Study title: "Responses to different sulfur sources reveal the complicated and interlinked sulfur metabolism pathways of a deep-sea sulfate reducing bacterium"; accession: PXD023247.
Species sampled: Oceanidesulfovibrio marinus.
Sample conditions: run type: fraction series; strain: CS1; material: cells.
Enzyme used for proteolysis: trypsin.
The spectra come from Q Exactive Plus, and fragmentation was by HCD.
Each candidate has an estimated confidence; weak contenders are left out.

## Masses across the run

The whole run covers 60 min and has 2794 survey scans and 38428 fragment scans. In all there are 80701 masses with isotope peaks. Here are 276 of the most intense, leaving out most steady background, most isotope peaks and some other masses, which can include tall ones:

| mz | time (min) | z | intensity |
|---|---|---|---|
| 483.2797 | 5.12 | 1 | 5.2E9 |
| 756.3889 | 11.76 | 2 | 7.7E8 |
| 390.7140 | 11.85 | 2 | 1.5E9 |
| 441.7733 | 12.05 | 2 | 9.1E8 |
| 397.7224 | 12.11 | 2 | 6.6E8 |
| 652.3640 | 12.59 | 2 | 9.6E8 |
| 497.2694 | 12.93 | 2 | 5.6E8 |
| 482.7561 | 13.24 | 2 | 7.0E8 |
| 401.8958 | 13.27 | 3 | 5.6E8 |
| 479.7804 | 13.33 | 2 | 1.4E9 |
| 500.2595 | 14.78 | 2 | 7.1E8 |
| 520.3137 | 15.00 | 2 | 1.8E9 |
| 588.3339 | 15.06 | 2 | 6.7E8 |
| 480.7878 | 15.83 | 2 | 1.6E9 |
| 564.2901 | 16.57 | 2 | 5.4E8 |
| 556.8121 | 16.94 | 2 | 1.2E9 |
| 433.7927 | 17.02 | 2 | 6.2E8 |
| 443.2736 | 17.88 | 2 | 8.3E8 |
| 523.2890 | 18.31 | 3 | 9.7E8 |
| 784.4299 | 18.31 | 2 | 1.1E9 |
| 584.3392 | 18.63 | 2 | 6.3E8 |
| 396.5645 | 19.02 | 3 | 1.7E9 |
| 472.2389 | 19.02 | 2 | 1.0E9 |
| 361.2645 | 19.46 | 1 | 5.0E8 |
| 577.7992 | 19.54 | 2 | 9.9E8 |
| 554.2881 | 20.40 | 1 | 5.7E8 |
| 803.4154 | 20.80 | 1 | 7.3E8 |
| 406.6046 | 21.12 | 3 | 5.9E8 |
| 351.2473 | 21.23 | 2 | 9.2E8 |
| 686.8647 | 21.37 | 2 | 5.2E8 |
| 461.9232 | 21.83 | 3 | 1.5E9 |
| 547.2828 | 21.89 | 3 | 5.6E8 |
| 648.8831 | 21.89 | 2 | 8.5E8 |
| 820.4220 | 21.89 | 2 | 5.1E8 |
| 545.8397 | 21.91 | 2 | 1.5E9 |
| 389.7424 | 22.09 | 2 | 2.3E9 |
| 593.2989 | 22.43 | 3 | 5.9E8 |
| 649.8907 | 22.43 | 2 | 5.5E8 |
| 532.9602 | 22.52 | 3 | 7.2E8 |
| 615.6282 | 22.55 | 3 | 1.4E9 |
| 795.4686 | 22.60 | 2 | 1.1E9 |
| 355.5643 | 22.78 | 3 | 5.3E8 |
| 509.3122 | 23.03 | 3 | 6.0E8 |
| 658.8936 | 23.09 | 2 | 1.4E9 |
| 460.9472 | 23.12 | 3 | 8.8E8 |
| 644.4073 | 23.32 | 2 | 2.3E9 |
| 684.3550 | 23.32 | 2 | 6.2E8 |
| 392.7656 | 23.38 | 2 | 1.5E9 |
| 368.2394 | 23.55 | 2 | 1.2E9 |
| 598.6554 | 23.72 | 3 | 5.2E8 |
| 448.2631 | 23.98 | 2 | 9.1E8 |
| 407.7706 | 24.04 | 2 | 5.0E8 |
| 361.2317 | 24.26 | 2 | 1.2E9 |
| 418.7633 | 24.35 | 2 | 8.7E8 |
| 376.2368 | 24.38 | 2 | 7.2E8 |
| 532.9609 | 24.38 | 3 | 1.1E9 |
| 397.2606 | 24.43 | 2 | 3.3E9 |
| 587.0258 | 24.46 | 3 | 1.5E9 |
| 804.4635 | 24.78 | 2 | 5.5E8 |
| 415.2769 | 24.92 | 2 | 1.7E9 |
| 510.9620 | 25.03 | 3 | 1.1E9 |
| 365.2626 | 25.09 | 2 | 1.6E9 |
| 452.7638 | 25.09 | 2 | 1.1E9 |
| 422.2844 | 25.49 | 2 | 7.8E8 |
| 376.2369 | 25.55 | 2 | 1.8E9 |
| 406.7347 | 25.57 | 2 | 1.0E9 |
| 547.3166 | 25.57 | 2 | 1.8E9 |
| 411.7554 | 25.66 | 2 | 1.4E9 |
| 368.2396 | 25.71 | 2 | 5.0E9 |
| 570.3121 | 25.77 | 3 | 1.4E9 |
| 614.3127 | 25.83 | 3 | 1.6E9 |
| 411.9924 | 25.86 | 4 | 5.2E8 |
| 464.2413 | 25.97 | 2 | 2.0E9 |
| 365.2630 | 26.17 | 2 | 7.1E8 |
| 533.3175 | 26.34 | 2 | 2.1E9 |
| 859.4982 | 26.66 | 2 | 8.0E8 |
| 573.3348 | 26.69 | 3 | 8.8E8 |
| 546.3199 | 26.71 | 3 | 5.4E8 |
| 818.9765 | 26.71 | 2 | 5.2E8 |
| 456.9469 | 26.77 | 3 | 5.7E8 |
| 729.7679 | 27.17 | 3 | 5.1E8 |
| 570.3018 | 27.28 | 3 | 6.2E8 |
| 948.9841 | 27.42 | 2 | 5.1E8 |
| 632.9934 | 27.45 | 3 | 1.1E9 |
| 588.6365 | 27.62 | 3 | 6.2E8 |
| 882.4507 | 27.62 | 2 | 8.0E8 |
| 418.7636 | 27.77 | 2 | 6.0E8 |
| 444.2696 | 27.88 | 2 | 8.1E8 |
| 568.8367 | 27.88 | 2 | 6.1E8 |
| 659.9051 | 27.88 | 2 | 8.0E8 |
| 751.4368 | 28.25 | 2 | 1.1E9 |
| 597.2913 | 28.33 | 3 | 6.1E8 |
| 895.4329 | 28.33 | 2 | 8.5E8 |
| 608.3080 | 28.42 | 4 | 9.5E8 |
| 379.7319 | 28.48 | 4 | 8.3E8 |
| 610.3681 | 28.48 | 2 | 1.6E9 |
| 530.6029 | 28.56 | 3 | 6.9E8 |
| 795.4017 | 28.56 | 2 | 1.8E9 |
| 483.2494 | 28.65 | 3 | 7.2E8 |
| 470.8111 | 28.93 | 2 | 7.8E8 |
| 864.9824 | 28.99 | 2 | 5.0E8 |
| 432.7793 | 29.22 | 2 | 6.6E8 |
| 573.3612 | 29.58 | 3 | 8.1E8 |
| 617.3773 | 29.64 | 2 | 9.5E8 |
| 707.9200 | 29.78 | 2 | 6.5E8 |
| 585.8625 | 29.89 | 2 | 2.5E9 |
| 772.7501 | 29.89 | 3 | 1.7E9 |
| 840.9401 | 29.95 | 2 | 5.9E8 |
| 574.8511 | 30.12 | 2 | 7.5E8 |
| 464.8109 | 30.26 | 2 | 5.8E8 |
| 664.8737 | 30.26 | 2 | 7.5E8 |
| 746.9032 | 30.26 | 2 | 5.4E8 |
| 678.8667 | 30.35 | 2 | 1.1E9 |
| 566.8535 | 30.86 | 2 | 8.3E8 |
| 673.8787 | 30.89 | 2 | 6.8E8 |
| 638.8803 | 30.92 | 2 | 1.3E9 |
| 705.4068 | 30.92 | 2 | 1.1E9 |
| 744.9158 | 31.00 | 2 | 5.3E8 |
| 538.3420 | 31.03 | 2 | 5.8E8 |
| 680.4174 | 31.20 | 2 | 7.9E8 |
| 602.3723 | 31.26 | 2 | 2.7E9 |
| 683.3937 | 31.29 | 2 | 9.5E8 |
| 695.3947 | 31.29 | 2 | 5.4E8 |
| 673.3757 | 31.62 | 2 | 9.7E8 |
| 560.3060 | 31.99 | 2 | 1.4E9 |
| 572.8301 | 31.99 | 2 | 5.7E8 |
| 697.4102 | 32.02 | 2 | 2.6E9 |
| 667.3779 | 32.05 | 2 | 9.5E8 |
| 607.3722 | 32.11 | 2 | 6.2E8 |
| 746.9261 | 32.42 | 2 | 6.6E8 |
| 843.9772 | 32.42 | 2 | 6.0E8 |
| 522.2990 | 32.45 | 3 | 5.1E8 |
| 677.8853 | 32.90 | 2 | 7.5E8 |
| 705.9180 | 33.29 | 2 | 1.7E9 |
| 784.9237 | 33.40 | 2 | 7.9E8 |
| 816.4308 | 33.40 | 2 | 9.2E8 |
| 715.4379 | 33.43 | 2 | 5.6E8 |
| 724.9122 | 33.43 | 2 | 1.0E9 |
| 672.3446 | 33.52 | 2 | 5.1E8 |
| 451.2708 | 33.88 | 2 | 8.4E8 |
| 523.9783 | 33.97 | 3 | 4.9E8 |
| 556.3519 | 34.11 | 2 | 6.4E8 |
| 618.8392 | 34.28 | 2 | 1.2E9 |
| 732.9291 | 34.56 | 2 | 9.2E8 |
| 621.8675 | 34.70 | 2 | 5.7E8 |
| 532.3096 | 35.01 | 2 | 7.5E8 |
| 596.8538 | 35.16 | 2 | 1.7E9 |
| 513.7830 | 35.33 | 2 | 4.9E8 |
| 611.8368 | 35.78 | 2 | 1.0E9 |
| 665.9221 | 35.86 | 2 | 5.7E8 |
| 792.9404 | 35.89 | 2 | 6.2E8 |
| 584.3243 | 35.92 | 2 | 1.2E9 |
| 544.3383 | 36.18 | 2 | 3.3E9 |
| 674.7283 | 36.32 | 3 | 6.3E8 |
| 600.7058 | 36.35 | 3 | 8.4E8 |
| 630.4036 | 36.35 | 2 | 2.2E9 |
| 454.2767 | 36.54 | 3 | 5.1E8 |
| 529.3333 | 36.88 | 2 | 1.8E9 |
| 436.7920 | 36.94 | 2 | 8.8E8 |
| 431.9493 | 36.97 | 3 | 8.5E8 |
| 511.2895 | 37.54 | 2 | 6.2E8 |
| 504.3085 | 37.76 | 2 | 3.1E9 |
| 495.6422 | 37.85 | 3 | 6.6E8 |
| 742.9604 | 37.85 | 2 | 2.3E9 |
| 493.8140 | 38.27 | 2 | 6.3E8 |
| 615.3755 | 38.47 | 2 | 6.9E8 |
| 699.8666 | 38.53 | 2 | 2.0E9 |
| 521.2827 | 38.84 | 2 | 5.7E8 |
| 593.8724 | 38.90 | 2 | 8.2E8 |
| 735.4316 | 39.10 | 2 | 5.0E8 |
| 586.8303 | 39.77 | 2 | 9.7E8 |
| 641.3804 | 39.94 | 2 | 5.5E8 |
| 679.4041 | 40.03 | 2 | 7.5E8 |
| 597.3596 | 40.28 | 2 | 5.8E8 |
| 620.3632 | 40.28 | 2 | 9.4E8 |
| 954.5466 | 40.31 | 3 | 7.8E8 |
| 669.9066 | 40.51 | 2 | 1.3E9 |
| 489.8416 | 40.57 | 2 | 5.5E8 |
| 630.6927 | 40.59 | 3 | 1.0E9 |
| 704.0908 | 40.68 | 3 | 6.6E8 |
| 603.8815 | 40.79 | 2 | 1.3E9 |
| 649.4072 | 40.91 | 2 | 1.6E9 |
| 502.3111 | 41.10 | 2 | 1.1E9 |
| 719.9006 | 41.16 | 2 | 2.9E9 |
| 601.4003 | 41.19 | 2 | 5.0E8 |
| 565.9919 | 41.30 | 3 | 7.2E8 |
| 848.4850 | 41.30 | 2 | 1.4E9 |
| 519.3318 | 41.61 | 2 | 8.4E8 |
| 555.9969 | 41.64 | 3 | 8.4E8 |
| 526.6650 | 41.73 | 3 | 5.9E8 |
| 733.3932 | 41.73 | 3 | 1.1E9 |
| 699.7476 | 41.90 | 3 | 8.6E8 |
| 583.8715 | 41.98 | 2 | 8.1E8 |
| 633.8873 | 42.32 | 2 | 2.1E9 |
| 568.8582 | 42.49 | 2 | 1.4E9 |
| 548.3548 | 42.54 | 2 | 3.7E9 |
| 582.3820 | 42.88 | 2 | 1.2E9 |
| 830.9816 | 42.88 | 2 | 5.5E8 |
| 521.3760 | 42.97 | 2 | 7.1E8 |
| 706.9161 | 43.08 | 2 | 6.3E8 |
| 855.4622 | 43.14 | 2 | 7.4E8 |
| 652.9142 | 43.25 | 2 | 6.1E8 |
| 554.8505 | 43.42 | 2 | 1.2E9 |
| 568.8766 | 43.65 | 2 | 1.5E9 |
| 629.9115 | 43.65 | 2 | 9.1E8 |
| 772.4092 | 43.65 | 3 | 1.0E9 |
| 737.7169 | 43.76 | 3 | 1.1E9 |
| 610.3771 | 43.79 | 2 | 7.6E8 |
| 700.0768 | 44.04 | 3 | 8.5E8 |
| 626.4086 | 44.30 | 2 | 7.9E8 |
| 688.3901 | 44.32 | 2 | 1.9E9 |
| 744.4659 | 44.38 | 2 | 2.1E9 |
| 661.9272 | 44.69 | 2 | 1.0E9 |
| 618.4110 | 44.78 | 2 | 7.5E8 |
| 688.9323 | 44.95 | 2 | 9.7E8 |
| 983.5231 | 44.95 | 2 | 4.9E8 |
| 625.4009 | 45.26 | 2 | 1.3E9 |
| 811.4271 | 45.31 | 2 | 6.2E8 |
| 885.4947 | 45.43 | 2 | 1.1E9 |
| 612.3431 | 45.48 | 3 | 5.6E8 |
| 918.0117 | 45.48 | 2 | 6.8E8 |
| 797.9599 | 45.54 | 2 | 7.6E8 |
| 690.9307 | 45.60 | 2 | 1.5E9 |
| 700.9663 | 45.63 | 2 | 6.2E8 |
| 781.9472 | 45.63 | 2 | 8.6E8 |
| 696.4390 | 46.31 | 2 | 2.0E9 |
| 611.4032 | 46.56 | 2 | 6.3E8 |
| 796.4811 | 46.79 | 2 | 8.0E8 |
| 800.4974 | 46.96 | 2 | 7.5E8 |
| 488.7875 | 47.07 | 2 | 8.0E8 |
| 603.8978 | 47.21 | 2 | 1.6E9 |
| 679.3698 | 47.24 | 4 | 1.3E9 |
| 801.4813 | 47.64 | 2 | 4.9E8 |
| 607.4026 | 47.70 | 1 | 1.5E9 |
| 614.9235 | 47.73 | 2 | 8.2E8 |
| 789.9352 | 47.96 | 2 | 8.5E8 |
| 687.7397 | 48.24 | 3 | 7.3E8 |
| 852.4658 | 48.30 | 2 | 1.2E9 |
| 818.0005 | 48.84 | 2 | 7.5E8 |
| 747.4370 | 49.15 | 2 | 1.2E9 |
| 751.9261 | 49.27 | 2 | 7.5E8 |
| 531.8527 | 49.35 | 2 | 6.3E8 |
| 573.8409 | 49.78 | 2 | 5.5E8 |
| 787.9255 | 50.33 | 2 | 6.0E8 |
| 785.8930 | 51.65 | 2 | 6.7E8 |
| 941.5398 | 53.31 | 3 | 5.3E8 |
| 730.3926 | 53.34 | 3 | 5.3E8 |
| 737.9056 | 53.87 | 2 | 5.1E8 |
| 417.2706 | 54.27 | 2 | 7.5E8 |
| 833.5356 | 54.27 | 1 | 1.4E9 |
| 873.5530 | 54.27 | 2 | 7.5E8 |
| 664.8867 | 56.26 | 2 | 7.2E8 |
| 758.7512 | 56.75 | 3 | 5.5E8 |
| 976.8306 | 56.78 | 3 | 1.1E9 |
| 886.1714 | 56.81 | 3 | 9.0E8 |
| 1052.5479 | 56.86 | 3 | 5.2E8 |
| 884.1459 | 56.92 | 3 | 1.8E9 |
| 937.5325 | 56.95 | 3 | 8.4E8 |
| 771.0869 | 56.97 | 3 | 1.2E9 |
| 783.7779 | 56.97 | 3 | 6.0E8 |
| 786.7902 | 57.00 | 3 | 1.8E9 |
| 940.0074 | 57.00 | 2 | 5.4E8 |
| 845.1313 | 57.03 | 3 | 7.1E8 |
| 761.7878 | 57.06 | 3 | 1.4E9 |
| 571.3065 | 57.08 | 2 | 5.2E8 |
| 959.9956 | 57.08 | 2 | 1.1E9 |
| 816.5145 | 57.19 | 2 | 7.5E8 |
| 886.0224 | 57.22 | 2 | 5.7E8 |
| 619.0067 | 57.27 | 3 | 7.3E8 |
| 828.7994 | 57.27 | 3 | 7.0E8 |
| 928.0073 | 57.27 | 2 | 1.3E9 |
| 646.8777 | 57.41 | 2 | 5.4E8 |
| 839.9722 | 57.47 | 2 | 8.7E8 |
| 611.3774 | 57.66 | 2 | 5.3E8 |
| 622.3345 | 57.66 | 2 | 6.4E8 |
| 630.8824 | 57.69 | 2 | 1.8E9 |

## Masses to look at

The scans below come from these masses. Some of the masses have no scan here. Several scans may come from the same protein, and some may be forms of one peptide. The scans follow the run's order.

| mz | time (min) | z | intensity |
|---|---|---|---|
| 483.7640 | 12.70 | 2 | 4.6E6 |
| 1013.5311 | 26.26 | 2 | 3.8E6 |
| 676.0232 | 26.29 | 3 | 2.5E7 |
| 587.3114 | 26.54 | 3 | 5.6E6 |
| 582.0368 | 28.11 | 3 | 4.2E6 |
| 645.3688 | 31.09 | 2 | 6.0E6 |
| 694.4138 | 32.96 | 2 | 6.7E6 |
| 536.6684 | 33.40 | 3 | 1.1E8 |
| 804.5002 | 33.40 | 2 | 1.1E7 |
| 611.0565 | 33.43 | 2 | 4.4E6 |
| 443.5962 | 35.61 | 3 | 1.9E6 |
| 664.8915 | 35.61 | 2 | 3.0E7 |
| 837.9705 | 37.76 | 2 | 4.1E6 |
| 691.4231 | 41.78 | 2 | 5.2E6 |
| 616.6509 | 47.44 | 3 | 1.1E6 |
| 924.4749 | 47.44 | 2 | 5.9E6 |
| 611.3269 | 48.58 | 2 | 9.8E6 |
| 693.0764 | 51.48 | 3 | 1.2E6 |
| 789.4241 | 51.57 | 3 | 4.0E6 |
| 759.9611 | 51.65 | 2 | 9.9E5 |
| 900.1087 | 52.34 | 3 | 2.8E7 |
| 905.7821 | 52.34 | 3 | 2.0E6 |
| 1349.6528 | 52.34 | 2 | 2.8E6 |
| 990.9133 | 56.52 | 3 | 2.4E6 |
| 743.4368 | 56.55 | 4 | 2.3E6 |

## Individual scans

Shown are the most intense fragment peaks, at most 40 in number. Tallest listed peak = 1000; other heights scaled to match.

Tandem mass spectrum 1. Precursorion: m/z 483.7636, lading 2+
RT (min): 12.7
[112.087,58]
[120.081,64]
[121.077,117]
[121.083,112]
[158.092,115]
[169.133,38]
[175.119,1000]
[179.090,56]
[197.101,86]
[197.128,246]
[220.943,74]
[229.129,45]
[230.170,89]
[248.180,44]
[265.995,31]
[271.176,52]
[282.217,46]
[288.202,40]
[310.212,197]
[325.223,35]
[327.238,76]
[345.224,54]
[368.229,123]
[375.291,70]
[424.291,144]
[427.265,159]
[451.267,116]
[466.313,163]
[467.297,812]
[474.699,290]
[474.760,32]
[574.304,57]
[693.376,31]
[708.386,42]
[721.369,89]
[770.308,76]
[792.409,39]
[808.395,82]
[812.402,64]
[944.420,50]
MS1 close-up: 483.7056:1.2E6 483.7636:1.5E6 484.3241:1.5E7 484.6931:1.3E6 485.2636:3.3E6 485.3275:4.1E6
Peak assignments:
  175.119 y1 +R
  574.304 b4
  721.369 b5 +F
  792.409 b6 +A
  158.092 y1-NH3
  229.129 y2-NH3
  693.376 a5
  474.760 precursor-H2O 2+
  112.087 imm R-NH3
  120.081 imm F
  230.170 intact tag
Best match: (tmt)-EASGFAR (confidence 95%)

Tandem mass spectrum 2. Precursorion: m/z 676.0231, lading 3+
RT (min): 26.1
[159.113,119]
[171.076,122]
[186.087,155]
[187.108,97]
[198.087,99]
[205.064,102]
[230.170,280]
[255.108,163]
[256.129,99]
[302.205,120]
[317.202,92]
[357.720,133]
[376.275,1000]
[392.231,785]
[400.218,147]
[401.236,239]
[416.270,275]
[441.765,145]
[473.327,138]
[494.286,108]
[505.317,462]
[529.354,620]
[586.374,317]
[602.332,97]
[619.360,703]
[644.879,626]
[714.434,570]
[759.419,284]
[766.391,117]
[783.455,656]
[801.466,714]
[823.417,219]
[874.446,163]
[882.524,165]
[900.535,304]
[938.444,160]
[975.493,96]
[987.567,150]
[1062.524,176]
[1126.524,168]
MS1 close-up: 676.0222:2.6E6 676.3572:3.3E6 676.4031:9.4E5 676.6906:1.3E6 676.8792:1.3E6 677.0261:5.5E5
Peak assignments:
  376.275 y1 +K(tmt)
  505.317 y2 +E
  619.360 y3 +N
  766.391 y4 +M(ox)
  823.417 y5 +G
  938.444 y6 +D
  1126.524 y8 +ST
  317.202 b1 +(tmt)-S
  416.270 b2 +V
  529.354 b3 +L
  586.374 b4 +G
  714.434 b5 +Q
  801.466 b6 +S
  900.535 b7 +V
  987.567 b8 +S
  602.332 y3-NH3
  759.419 y5-CH4SO
  874.446 y6-CH4SO
  975.493 y7-CH4SO
  1062.524 y8-CH4SO
  783.455 b6-H2O
  882.524 b7-H2O
  159.113 int(SV-CO)
  186.087 int(GQ)
  187.108 int(SV)
  205.064 int(GM(ox))
  230.170 intact tag
Best match: (tmt)-SVLGQSVSTDGM(ox)NEK(tmt) (confidence 99%)

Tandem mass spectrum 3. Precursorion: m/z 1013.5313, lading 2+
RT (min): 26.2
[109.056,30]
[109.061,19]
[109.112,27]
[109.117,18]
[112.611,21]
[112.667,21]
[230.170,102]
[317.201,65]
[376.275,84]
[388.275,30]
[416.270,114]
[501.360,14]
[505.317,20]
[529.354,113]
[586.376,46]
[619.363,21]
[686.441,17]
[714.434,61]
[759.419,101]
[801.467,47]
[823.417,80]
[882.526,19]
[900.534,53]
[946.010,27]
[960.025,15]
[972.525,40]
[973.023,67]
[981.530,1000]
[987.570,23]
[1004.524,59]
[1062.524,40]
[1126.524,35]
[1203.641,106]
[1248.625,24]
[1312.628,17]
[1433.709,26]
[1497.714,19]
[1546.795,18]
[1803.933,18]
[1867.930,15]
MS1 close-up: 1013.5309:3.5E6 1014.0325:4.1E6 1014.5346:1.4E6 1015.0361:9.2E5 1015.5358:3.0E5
The same neutral mass as scan 2, in a different charge state and at about the same time. The peaks in common include scan 2's b6, b7, b8, y1, y2, y3, y5 and y8.
Peak assignments:
  376.275 y1 +K(tmt)
  505.317 y2 +E
  619.363 y3 +N
  823.417 y5 +GM(ox)
  1126.524 y8 +STD
  1312.628 y10 +SV
  1497.714 y12 +GQ
  317.201 b1 +(tmt)-S
  416.270 b2 +V
  529.354 b3 +L
  586.376 b4 +G
  714.434 b5 +Q
  801.467 b6 +S
  900.534 b7 +V
  987.570 b8 +S
  1203.641 b10 +TD
  759.419 y5-CH4SO
  1062.524 y8-CH4SO
  1248.625 y10-CH4SO
  1433.709 y12-CH4SO
  1546.795 y13-CH4SO
  882.526 b7-H2O
  388.275 a2
  501.360 a3
  686.441 a5
  981.530 precursor-CH4SO 2+
  1004.524 precursor-H2O 2+
  230.170 intact tag
Best match: (tmt)-SVLGQSVSTDGM(ox)NEK(tmt) (confidence 99%)

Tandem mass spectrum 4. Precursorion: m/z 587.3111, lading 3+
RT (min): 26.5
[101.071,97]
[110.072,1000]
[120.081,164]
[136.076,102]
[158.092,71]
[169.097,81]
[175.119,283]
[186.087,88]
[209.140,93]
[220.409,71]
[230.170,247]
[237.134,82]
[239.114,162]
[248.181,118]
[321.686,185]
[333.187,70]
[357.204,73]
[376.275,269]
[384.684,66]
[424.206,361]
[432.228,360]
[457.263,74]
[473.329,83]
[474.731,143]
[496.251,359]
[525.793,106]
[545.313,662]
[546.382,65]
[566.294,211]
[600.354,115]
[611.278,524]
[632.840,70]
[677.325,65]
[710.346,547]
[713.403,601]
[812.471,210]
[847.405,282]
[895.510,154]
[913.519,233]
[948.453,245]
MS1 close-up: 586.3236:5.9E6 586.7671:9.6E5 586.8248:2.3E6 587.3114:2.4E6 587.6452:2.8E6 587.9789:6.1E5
Peak assignments:
  175.119 y1 +R
  333.187 y3 +SA
  496.251 y4 +Y
  611.278 y5 +D
  710.346 y6 +V
  847.405 y7 +H
  424.206 y7 2+
  948.453 y8 +T
  474.731 y8 2+
  432.228 b2 +(tmt)-SD
  545.313 b3 +I
  713.403 b5 +PA
  812.471 b6 +V
  913.519 b7 +T
  525.793 b8 2+ +H
  632.840 b10 2+ +VD
  158.092 y1-NH3
  895.510 b7-H2O
  169.097 int(PA)
  209.140 int(HV-CO)
  237.134 int(HV)
  239.114 int(TH)
  110.072 imm H
  136.076 imm Y
  230.170 intact tag
Best match: (tmt)-SDIPAVTHVDYSAR (confidence 99%)

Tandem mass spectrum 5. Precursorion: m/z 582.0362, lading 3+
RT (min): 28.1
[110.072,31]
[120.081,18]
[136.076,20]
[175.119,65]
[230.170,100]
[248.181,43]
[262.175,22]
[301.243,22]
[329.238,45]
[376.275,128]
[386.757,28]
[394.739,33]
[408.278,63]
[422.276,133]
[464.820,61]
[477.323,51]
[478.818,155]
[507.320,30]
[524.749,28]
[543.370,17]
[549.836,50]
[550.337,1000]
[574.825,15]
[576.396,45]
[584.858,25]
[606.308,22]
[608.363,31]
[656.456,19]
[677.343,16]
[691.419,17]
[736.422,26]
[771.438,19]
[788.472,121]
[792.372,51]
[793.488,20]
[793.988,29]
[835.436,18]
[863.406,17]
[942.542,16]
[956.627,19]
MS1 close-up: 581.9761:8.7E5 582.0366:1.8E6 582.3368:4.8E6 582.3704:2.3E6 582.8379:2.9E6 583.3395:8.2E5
Peak assignments:
  376.275 y1 +K(tmt)
  576.396 y3 +SI
  691.419 y4 +D
  788.472 y5 +P
  394.739 y5 2+
  386.757 b3 2+ +(tmt)-K(tmt)AN
  422.276 b4 2+ +A
  956.627 b5 +L
  478.818 b5 2+
  584.858 b7 2+ +PD
  771.438 y5-NH3
  230.170 intact tag
Best match: (tmt)-K(tmt)ANALPDSIK(tmt) (confidence 99%)

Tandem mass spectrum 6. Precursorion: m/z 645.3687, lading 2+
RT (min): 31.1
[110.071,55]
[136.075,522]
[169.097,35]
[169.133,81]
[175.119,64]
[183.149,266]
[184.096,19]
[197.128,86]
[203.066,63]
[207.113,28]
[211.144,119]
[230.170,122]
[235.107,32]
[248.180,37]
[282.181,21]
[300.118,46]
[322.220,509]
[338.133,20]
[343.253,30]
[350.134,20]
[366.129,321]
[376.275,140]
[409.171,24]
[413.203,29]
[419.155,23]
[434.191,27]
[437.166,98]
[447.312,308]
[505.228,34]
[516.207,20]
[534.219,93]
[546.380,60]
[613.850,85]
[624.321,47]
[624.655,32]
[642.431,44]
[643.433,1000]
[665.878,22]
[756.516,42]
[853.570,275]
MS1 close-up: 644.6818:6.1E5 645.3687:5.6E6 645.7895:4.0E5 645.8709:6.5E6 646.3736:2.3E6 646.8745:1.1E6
Peak assignments:
  376.275 y1 +K(tmt)
  447.312 y2 +A
  546.380 y3 +V
  643.433 y4 +P
  756.516 y5 +I
  853.570 y6 +P
  203.066 b2 +SD
  366.129 b3 +Y
  437.166 b4 +A
  534.219 b5 +P
  419.155 b4-H2O
  516.207 b5-H2O
  338.133 a3
  409.171 a4
  169.097 int(AP)
  169.133 int(PV-CO)
  183.149 int(PI-CO)
  197.128 int(PV)
  207.113 int(YA-CO)
  211.144 int(PI)
  235.107 int(YA)
  282.181 int(API)
  350.134 int(DYA)
  136.075 imm Y
  230.170 intact tag
Best match: SDYAPIPVAK(tmt) (confidence 99%)

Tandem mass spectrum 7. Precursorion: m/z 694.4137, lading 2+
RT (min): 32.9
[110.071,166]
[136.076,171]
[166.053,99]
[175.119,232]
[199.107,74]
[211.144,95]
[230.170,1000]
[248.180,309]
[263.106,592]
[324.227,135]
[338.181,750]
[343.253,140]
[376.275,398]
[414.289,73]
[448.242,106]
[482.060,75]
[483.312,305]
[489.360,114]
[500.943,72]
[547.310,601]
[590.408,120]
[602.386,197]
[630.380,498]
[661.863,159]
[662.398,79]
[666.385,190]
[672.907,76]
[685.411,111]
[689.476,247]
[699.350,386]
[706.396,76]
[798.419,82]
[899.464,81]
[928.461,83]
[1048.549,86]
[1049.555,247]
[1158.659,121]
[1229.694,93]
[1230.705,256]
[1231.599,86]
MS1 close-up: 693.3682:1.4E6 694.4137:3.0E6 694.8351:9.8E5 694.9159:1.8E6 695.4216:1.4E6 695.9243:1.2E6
Peak assignments: no assignments
Best match: not identified

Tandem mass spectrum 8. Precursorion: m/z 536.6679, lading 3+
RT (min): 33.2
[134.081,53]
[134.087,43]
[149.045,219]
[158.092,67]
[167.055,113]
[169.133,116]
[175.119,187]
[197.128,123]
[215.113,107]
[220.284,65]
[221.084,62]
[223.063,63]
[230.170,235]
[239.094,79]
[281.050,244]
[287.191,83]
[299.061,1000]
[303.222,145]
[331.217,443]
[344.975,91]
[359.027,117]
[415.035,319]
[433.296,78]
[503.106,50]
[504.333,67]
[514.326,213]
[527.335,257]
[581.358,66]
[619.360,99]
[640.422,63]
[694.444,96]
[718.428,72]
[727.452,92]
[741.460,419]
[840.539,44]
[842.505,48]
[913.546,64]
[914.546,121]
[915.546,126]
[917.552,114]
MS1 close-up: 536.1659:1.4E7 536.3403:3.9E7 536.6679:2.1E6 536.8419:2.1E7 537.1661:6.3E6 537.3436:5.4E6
Peak assignments:
  433.296 y2 +GK(tmt)
  504.333 y3 +A
  619.360 y4 +D
  718.428 y5 +V
  914.546 y7 +PV
  581.358 b3 +(tmt)-LHT
  694.444 b4 +I
  230.170 intact tag
  915.546 y7 isotope
Best match: (tmt)-LHTIPVVDAGK(tmt) (confidence 90%)

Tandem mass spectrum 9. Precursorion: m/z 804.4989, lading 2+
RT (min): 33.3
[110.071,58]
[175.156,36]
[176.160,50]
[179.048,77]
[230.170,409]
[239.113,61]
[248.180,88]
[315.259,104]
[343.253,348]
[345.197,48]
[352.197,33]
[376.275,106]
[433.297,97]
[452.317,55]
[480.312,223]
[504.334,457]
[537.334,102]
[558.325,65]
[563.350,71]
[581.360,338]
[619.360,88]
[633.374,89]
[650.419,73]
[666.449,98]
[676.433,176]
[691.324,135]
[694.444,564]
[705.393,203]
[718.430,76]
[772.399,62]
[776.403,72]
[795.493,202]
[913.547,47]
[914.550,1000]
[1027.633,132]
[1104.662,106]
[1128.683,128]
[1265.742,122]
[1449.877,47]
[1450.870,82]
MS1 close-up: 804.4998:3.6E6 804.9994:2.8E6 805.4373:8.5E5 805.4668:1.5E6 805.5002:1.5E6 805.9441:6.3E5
The same neutral mass as scan 8, at another charge and at about the same time. Recurring here: that scan's b3, b4, y2, y3, y4, y5 and y7.
Peak assignments:
  376.275 y1 +K(tmt)
  433.297 y2 +G
  504.334 y3 +A
  619.360 y4 +D
  718.430 y5 +V
  914.550 y7 +PV
  1027.633 y8 +I
  1128.683 y9 +T
  1265.742 y10 +H
  633.374 y10 2+
  343.253 b1 +(tmt)-L
  480.312 b2 +H
  581.360 b3 +T
  694.444 b4 +I
  1104.662 b8
  563.350 b3-H2O
  676.433 b4-H2O
  315.259 a1
  452.317 a2
  666.449 a4
  795.493 precursor-H2O 2+
  239.113 int(HT)
  352.197 int(HTI)
  110.071 imm H
  230.170 intact tag
Best match: (tmt)-LHTIPVVDAGK(tmt) (confidence 99%)

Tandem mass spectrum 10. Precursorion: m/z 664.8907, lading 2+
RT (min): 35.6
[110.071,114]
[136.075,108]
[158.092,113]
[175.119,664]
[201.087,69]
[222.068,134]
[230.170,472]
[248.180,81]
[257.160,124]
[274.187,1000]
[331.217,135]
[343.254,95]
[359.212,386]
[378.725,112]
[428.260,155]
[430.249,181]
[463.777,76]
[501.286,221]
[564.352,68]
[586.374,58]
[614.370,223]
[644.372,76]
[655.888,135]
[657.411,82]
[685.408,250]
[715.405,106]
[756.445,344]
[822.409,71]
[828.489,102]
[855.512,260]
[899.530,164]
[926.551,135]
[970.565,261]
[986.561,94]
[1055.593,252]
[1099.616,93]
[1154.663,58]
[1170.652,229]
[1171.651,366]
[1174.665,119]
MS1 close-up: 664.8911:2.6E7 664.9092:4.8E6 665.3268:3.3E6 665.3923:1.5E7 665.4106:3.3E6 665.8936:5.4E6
Peak assignments:
  175.119 y1 +R
  274.187 y2 +V
  644.372 y6
  715.405 y7 +A
  828.489 y8 +L
  899.530 y9 +A
  970.565 y10 +A
  359.212 b1 +(tmt)-E
  430.249 b2 +A
  501.286 b3 +A
  614.370 b4 +L
  685.408 b5 +A
  756.445 b6 +A
  855.512 b7 +V
  926.551 b8 +A
  1055.593 b9 +E
  1154.663 b10 +V
  158.092 y1-NH3
  257.160 y2-NH3
  331.217 a1
  586.374 a4
  657.411 a5
  655.888 precursor-H2O 2+
  201.087 int(AE)
  230.170 intact tag
Best match: (tmt)-EAALAAVAEVR (confidence 99%)

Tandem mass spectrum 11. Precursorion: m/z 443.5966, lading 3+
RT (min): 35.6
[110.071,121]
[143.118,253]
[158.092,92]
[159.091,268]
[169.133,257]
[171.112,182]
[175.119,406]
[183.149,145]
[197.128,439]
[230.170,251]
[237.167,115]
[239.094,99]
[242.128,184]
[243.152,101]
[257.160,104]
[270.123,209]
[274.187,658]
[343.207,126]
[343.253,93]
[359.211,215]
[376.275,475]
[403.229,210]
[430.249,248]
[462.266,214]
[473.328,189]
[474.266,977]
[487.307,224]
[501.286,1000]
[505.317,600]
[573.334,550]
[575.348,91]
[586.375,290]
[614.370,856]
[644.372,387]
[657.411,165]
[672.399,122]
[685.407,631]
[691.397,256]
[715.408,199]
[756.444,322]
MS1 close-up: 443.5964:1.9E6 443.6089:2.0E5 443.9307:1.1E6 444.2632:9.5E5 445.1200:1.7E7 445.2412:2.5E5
Same neutral mass as scan 10, in a different charge state and at about the same time. The peaks in common include that scan's b3, b4, b5, b6, y1, y2, y6 and y7.
Peak assignments:
  175.119 y1 +R
  274.187 y2 +V
  403.229 y3 +E
  474.266 y4 +A
  573.334 y5 +V
  644.372 y6 +A
  715.408 y7 +A
  359.211 b1 +(tmt)-E
  430.249 b2 +A
  501.286 b3 +A
  614.370 b4 +L
  685.407 b5 +A
  756.444 b6 +A
  158.092 y1-NH3
  257.160 y2-NH3
  586.375 a4
  657.411 a5
  143.118 int(AV-CO)
  171.112 int(AV)
  230.170 intact tag
Best match: (tmt)-EAALAAVAEVR (confidence 99%)

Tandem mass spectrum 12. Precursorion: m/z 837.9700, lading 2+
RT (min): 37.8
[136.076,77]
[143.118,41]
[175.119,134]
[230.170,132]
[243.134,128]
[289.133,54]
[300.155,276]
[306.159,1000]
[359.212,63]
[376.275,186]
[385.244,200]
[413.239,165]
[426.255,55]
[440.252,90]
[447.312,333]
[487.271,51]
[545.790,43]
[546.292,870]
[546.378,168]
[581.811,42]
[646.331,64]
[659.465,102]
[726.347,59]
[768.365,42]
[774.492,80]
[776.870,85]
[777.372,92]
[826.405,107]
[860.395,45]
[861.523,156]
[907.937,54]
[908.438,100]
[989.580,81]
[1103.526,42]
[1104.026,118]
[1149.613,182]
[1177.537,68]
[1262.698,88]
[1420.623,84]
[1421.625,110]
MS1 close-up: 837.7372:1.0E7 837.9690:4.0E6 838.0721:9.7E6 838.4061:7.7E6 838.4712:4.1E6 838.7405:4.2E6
Peak assignments:
  376.275 y1 +K(tmt)
  447.312 y2 +A
  546.378 y3 +V
  659.465 y4 +L
  774.492 y5 +D
  861.523 y6 +S
  989.580 y7 +Q
  1149.613 y8 +C(cam)
  1262.698 y9 +I
  243.134 b2 +LE
  300.155 b3 +G
  413.239 b4 +I
  385.244 a4
  230.170 intact tag
Best match: LEGIIC(cam)QSDLVAK(tmt) (confidence 99%)

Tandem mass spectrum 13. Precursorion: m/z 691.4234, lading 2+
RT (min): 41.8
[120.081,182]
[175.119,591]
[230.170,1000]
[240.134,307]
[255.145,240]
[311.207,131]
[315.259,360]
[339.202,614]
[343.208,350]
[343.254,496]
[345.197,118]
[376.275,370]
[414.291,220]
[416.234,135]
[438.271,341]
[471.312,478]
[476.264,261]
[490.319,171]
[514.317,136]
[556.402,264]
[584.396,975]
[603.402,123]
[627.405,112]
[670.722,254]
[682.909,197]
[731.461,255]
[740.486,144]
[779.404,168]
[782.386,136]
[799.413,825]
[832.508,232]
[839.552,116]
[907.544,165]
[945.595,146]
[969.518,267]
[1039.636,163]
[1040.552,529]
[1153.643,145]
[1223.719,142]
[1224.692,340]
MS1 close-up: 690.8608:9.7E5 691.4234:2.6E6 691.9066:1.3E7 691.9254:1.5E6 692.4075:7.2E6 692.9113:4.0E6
Peak assignments:
  175.119 y1 +R
  343.208 y3 +AP
  514.317 b3 +(tmt)-NGL
  627.405 b4 +L
  740.486 b5 +L
  839.552 b6 +V
  1039.636 b8 +AE
  255.145 y2-NH3
  682.909 precursor-NH3 2+
  230.170 intact tag
Best match: (tmt)-NGLLLVAEAPR (confidence 99%)

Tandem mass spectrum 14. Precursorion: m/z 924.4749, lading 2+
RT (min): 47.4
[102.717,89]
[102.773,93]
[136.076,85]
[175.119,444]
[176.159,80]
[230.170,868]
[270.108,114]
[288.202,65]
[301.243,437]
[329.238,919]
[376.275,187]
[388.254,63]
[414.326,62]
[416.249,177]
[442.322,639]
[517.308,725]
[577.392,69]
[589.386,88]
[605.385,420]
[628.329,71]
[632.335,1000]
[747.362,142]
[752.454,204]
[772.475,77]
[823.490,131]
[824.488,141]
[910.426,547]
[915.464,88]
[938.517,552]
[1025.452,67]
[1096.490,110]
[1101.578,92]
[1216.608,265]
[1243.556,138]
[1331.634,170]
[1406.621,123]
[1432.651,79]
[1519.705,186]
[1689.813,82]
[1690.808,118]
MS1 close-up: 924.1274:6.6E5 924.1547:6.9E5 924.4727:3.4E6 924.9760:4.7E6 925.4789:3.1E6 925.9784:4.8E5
Peak assignments:
  175.119 y1 +R
  288.202 y2 +L
  517.308 y4 +QT
  632.335 y5 +D
  747.362 y6 +N(deam)
  910.426 y7 +Y
  1025.452 y8 +D
  1096.490 y9 +A
  1243.556 y10 +F
  1406.621 y11 +Y
  1519.705 y12 +L
  329.238 b1 +(tmt)-V
  442.322 b2 +L
  605.385 b3 +Y
  752.454 b4 +F
  823.490 b5 +A
  938.517 b6 +D
  1101.578 b7 +Y
  1216.608 b8 +N(deam)
  1331.634 b9 +D
  301.243 a1
  414.326 a2
  577.392 a3
  915.464 precursor-H2O 2+
  136.076 imm Y
  230.170 intact tag
Best match: (tmt)-VLYFADYN(deam)DQTLR (confidence 99%)

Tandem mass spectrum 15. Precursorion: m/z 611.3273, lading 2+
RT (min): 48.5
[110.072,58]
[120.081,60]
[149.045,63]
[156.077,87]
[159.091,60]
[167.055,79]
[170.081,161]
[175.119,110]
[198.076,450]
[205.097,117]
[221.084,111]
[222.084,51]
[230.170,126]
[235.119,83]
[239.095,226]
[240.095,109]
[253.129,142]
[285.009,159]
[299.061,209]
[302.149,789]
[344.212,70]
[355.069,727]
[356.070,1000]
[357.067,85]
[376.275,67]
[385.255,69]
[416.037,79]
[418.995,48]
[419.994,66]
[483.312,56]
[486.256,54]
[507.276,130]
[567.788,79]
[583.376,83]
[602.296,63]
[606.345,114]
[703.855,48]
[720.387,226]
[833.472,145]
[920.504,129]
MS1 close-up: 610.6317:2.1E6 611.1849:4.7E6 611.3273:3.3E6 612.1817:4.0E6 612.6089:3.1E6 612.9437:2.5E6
Peak assignments:
  205.097 y1 +W
  302.149 y2 +P
  344.212 b1 +(tmt)-N
  507.276 b2 +Y
  606.345 b3 +V
  720.387 b4 +N
  833.472 b5 +L
  920.504 b6 +S
  159.091 imm W
  230.170 intact tag
Best match: (tmt)-NYVNLSPW (confidence 99%)

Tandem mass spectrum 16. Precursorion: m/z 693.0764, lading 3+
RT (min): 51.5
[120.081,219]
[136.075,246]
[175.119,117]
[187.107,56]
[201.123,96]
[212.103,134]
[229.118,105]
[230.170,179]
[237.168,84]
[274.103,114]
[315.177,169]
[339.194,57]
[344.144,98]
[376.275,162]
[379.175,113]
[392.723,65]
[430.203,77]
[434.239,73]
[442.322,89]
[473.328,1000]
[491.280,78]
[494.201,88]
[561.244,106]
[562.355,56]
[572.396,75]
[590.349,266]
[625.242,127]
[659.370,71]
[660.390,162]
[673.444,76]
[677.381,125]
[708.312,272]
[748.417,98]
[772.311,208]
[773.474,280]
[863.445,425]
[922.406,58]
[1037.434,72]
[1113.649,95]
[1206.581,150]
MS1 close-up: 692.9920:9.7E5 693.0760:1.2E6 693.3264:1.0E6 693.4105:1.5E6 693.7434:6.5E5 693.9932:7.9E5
Peak assignments:
  376.275 y1 +K(tmt)
  473.328 y2 +P
  237.168 y2 2+
  572.396 y3 +V
  673.444 y4 +T
  442.322 b2 +(tmt)-VL
  660.390 b3 +W(diox)
  773.474 b4 +L
  1113.649 b8
  136.075 imm Y
  230.170 intact tag
Best match: (tmt)-VLW(diox)LPSVGYQTVPK(tmt) (confidence 90%)

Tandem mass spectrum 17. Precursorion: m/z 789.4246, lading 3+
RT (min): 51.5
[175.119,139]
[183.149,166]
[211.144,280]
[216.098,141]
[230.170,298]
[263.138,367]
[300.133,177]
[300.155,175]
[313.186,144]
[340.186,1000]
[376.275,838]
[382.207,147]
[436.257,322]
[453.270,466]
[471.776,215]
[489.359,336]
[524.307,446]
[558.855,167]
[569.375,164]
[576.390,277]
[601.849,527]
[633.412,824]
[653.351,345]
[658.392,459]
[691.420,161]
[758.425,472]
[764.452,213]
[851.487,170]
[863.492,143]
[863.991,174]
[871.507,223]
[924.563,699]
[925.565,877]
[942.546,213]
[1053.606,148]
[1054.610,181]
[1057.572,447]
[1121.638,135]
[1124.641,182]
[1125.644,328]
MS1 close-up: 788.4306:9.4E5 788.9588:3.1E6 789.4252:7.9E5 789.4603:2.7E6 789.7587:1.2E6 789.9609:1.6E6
Peak assignments:
  376.275 y1 +K(tmt)
  489.359 y2 +L
  576.390 y3 +S
  633.412 y4 +G
  764.452 y5 +M
  851.487 y6 +S
  758.425 b5
  871.507 b6 +L
  942.546 b7 +A
  1057.572 b8 +D
  300.155 int(LAD)
  230.170 intact tag
Best match: (tmt)-LNTAELADLEDTSMGSLK(tmt) (confidence 99%)

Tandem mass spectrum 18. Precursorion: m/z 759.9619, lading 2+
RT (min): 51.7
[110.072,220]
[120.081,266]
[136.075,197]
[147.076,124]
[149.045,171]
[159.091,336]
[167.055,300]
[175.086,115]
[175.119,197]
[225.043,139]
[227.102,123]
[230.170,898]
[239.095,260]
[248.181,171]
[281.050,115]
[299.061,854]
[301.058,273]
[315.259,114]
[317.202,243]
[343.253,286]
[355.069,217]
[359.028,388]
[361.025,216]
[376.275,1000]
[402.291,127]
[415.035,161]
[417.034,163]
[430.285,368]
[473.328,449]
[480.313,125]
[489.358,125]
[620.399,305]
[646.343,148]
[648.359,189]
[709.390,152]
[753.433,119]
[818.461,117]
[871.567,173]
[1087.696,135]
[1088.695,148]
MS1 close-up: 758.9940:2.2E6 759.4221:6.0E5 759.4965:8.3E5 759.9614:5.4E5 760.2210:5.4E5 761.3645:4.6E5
Peak assignments:
  376.275 y1 +K(tmt)
  489.358 y2 +I
  343.253 b1 +(tmt)-L
  430.285 b2 +S
  648.359 b4 +SM
  315.259 a1
  402.291 a2
  159.091 imm W
  230.170 intact tag
Best match: (tmt)-LSSMPVWIK(tmt) (confidence 99%)

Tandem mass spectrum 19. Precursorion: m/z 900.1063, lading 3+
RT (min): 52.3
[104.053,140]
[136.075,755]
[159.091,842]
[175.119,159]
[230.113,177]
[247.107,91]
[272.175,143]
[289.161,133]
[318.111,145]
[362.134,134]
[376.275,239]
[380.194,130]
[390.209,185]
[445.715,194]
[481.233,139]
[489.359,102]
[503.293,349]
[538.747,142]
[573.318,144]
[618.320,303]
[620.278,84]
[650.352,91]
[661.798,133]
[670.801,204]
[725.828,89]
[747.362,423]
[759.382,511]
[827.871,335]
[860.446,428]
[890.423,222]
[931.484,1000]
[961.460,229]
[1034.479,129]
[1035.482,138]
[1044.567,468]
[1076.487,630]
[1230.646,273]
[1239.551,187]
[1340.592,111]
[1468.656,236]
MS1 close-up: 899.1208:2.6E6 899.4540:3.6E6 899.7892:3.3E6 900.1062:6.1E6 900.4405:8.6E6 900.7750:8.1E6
Peak assignments:
  175.119 y1 +R
  289.161 y2 +N
  390.209 y3 +T
  503.293 y4 +L
  618.320 y5 +D
  747.362 y6 +E
  860.446 y7 +I
  931.484 y8 +A
  1044.567 y9 +I
  1230.646 y10 +W
  573.318 b3 +(tmt)-SQQ
  759.382 b5 +GE
  890.423 b6 +M
  961.460 b7 +A
  1076.487 b8 +D
  1239.551 b9 +Y
  1340.592 b10 +T
  1468.656 b11 +Q
  230.113 int(TQ)
  318.111 int(GEM)
  104.053 imm M
  136.075 imm Y
  159.091 imm W
Best match: (tmt)-SQQGEMADYTQWIAIEDLTNR (confidence 99%)

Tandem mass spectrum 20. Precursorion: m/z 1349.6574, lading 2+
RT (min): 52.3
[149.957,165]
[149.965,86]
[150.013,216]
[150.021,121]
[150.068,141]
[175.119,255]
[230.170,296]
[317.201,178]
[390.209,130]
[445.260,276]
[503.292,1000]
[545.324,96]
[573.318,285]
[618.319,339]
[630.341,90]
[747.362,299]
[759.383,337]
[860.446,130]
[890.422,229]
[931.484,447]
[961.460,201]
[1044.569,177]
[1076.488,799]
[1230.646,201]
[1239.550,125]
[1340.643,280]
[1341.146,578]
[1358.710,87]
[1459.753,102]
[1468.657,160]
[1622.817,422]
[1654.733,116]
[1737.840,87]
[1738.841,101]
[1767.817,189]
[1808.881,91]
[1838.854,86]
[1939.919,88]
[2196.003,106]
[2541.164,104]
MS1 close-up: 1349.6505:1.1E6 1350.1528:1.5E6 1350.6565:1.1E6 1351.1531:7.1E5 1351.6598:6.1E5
The same neutral mass as scan 19, in a different charge state and at about the same time. Recurring here: scan 19's y3, y4, y5, y6, y7, y8, y9 and y10.
Peak assignments:
  175.119 y1 +R
  390.209 y3 +TN
  503.292 y4 +L
  618.319 y5 +D
  747.362 y6 +E
  860.446 y7 +I
  931.484 y8 +A
  1044.569 y9 +I
  1230.646 y10 +W
  1358.710 y11 +Q
  1459.753 y12 +T
  1622.817 y13 +Y
  1737.840 y14 +D
  1808.881 y15 +A
  1939.919 y16 +M
  317.201 b1 +(tmt)-S
  445.260 b2 +Q
  573.318 b3 +Q
  630.341 b4 +G
  759.383 b5 +E
  890.422 b6 +M
  961.460 b7 +A
  1076.488 b8 +D
  1239.550 b9 +Y
  1468.657 b11 +TQ
  1654.733 b12 +W
  1767.817 b13 +I
  1838.854 b14 +A
  2196.003 b17 +IED
  545.324 a3
  1340.643 precursor-H2O 2+
  1341.146 precursor-NH3 2+
  230.170 intact tag
  1738.841 y14 isotope
Best match: (tmt)-SQQGEMADYTQWIAIEDLTNR (confidence 99%)

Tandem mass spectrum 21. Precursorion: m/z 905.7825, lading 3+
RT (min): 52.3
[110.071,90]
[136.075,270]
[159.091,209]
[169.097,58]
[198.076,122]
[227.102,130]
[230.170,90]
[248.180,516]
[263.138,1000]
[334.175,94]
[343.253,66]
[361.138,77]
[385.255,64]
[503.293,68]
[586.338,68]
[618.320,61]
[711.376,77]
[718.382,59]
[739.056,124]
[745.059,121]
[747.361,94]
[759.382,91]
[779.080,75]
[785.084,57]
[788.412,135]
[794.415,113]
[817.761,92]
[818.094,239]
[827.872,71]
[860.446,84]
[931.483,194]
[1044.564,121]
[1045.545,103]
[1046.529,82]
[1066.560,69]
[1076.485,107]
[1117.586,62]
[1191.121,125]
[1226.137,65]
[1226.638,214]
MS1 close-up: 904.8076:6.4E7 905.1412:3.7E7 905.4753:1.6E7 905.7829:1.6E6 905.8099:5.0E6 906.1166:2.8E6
Peak assignments:
  503.293 y4
  618.320 y5 +D
  747.361 y6 +E
  860.446 y7 +I
  931.483 y8 +A
  1044.564 y9 +I
  759.382 b5
  1076.485 b8 +MAD
  136.075 imm Y
  159.091 imm W
  230.170 intact tag
Best match: (tmt)-SQQGEMADYTQW(ox)IAIEDLTNR as its M+1 isotope (confidence 75%); alternatively (tmt)-SQQGEM(ox)ADYTQWIAIEDLTNR as its M+1 isotope (confidence 15%)
The fragments leave the site open.

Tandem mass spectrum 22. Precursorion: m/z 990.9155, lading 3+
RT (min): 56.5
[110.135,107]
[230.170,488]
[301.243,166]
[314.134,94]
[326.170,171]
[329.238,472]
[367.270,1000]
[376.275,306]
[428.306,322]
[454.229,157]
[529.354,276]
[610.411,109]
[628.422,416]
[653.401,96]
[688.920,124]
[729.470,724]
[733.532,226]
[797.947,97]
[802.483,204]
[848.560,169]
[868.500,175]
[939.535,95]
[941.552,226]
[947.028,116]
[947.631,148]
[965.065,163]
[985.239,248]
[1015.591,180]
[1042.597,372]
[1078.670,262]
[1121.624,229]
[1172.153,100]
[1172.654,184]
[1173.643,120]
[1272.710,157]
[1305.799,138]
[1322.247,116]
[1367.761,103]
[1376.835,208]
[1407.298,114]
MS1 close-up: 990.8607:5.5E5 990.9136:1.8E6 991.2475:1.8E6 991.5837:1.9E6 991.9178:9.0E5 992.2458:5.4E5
Peak assignments:
  376.275 y1 +K(tmt)
  733.532 y2 +K(tmt)
  367.270 y2 2+
  848.560 y3 +D
  947.631 y4 +V
  1078.670 y5 +M
  1305.799 y7 +NL
  653.401 y7 2+
  1376.835 y8 +A
  688.920 y8 2+
  802.483 y10 2+ +QV
  965.065 y13 2+ +PLD
  1015.591 y14 2+ +T
  1121.624 y16 2+ +PD
  1172.153 y17 2+ +T
  329.238 b1 +(tmt)-V
  428.306 b2 +V
  529.354 b3 +T
  628.422 b4 +V
  729.470 b5 +T
  941.552 b7 +PD
  1042.597 b8 +T
  1367.761 b11 +PLD
  610.411 b4-H2O
  301.243 a1
  985.239 precursor-NH3 3+
  314.134 int(TPD)
  326.170 int(PLD)
  454.229 int(PLDQ)
  230.170 intact tag
  1172.654 y17 2+ isotope
Best match: (tmt)-VVTVTPDTPLDQVANLMVDK(tmt)K(tmt) (confidence 99%)

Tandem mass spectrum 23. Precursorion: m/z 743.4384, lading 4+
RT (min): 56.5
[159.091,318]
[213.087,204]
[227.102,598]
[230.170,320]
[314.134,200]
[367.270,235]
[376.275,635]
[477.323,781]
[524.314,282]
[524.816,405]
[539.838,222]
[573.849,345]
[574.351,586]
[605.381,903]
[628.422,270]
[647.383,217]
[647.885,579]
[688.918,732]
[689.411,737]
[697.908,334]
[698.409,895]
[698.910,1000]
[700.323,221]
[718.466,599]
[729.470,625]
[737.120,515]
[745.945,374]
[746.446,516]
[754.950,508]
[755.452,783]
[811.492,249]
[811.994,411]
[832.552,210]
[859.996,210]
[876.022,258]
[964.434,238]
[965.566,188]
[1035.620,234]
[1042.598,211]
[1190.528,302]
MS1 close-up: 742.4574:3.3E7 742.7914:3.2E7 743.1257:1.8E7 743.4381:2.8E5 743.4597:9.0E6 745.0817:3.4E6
Same neutral mass as scan 22, in a different charge state and at about the same time. Recurring here: scan 22's b4, b5, b8, y1, y2 2+ and y8 2+.
Peak assignments:
  376.275 y1 +K(tmt)
  367.270 y2 2+ +K(tmt)
  539.838 y5 2+ +MVD
  688.918 y8 2+ +ANL
  859.996 y11 2+ +DQV
  628.422 b4
  729.470 b5 +T
  1042.598 b8 +PDT
  230.170 intact tag
Best match: (tmt)-VVTVTPDTPLDQVANLMVDK(tmt)K(tmt) (confidence 90%)

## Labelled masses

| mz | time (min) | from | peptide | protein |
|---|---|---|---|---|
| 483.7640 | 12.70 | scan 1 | (tmt)-EASGFAR | recJ |
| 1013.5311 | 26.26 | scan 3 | (tmt)-SVLGQSVSTDGM(ox)NEK(tmt) | Choloylglycine hydrolase/NAAA C-terminal domain-containing protein (A0A6P1ZCF4) |
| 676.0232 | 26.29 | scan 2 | (tmt)-SVLGQSVSTDGM(ox)NEK(tmt) | Choloylglycine hydrolase/NAAA C-terminal domain-containing protein (A0A6P1ZCF4) |
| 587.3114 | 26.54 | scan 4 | (tmt)-SDIPAVTHVDYSAR | Carbamoyltransferase (A0ABX6NLM3) |
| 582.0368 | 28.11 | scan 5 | (tmt)-K(tmt)ANALPDSIK(tmt) | recJ |
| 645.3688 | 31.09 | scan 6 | SDYAPIPVAK(tmt) | Choloylglycine hydrolase/NAAA C-terminal domain-containing protein (A0A6P1ZCF4) |
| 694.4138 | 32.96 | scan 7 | unknown | - |
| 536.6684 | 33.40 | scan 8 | (tmt)-LHTIPVVDAGK(tmt) | CBS domain-containing protein (A0A6P1ZIB9) |
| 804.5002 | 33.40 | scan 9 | (tmt)-LHTIPVVDAGK(tmt) | CBS domain-containing protein (A0A6P1ZIB9) |
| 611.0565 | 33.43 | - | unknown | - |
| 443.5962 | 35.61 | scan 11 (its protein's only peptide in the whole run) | (tmt)-EAALAAVAEVR | rpiA (rests on one peptide) |
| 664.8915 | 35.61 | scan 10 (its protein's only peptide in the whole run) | (tmt)-EAALAAVAEVR | rpiA (rests on one peptide) |
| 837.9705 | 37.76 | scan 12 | LEGIIC(cam)QSDLVAK(tmt) | CBS domain-containing protein (A0A6P1ZIB9) |
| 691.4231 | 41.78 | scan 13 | (tmt)-NGLLLVAEAPR | recJ |
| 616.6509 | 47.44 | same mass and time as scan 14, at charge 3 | (tmt)-VLYFADYN(deam)DQTLR | Choloylglycine hydrolase/NAAA C-terminal domain-containing protein (A0A6P1ZCF4) |
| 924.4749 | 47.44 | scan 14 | (tmt)-VLYFADYN(deam)DQTLR | Choloylglycine hydrolase/NAAA C-terminal domain-containing protein (A0A6P1ZCF4) |
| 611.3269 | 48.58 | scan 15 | (tmt)-NYVNLSPW | Choloylglycine hydrolase/NAAA C-terminal domain-containing protein (A0A6P1ZCF4) |
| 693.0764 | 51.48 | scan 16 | (tmt)-VLW(diox)LPSVGYQTVPK(tmt) | Choloylglycine hydrolase/NAAA C-terminal domain-containing protein (A0A6P1ZCF4) |
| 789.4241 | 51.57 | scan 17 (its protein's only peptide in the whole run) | (tmt)-LNTAELADLEDTSMGSLK(tmt) | DUF1007 family protein (A0ABX6NKD1) (rests on one peptide) |
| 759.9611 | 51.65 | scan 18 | (tmt)-LSSMPVWIK(tmt) | Carbamoyltransferase (A0ABX6NLM3) |
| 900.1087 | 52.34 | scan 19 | (tmt)-SQQGEMADYTQWIAIEDLTNR | Choloylglycine hydrolase/NAAA C-terminal domain-containing protein (A0A6P1ZCF4) |
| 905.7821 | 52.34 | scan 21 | (tmt)-SQQGEMADYTQW(ox)IAIEDLTNR as its M+1 isotope (site uncertain) | Choloylglycine hydrolase/NAAA C-terminal domain-containing protein (A0A6P1ZCF4) |
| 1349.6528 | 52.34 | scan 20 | (tmt)-SQQGEMADYTQWIAIEDLTNR | Choloylglycine hydrolase/NAAA C-terminal domain-containing protein (A0A6P1ZCF4) |
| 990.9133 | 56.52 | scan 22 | (tmt)-VVTVTPDTPLDQVANLMVDK(tmt)K(tmt) | CBS domain-containing protein (A0A6P1ZIB9) |
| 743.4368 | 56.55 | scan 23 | (tmt)-VVTVTPDTPLDQVANLMVDK(tmt)K(tmt) | CBS domain-containing protein (A0A6P1ZIB9) |

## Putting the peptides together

- Scans 1, 5 and 13: 3 peptides of Single-stranded-DNA-specific exonuclease RecJ (recJ, A0A6P1ZB21). These scans cover residues 260-270, 278-284 and 540-549 of its 581 residues.
- Scans 2, 3, 6, 14, 15, 16, 19, 20 and 21: 6 peptides of Choloylglycine hydrolase/NAAA C-terminal domain-containing protein (DQK91_19730, A0A6P1ZCF4). These scans cover residues 103-117, 123-136, 231-238, 313-346 and 358-367 of its 379 residues.
- Scans 4 and 18: 2 peptides of Carbamoyltransferase (E8L03_17045, A0ABX6NLM3). These scans cover residues 94-102 and 520-533 of its 620 residues.
- Scans 8, 9, 12, 22 and 23: 3 peptides of CBS domain-containing protein (DQK91_06750, A0A6P1ZIB9). These scans cover residues 45-57 and 102-133 of its 155 residues.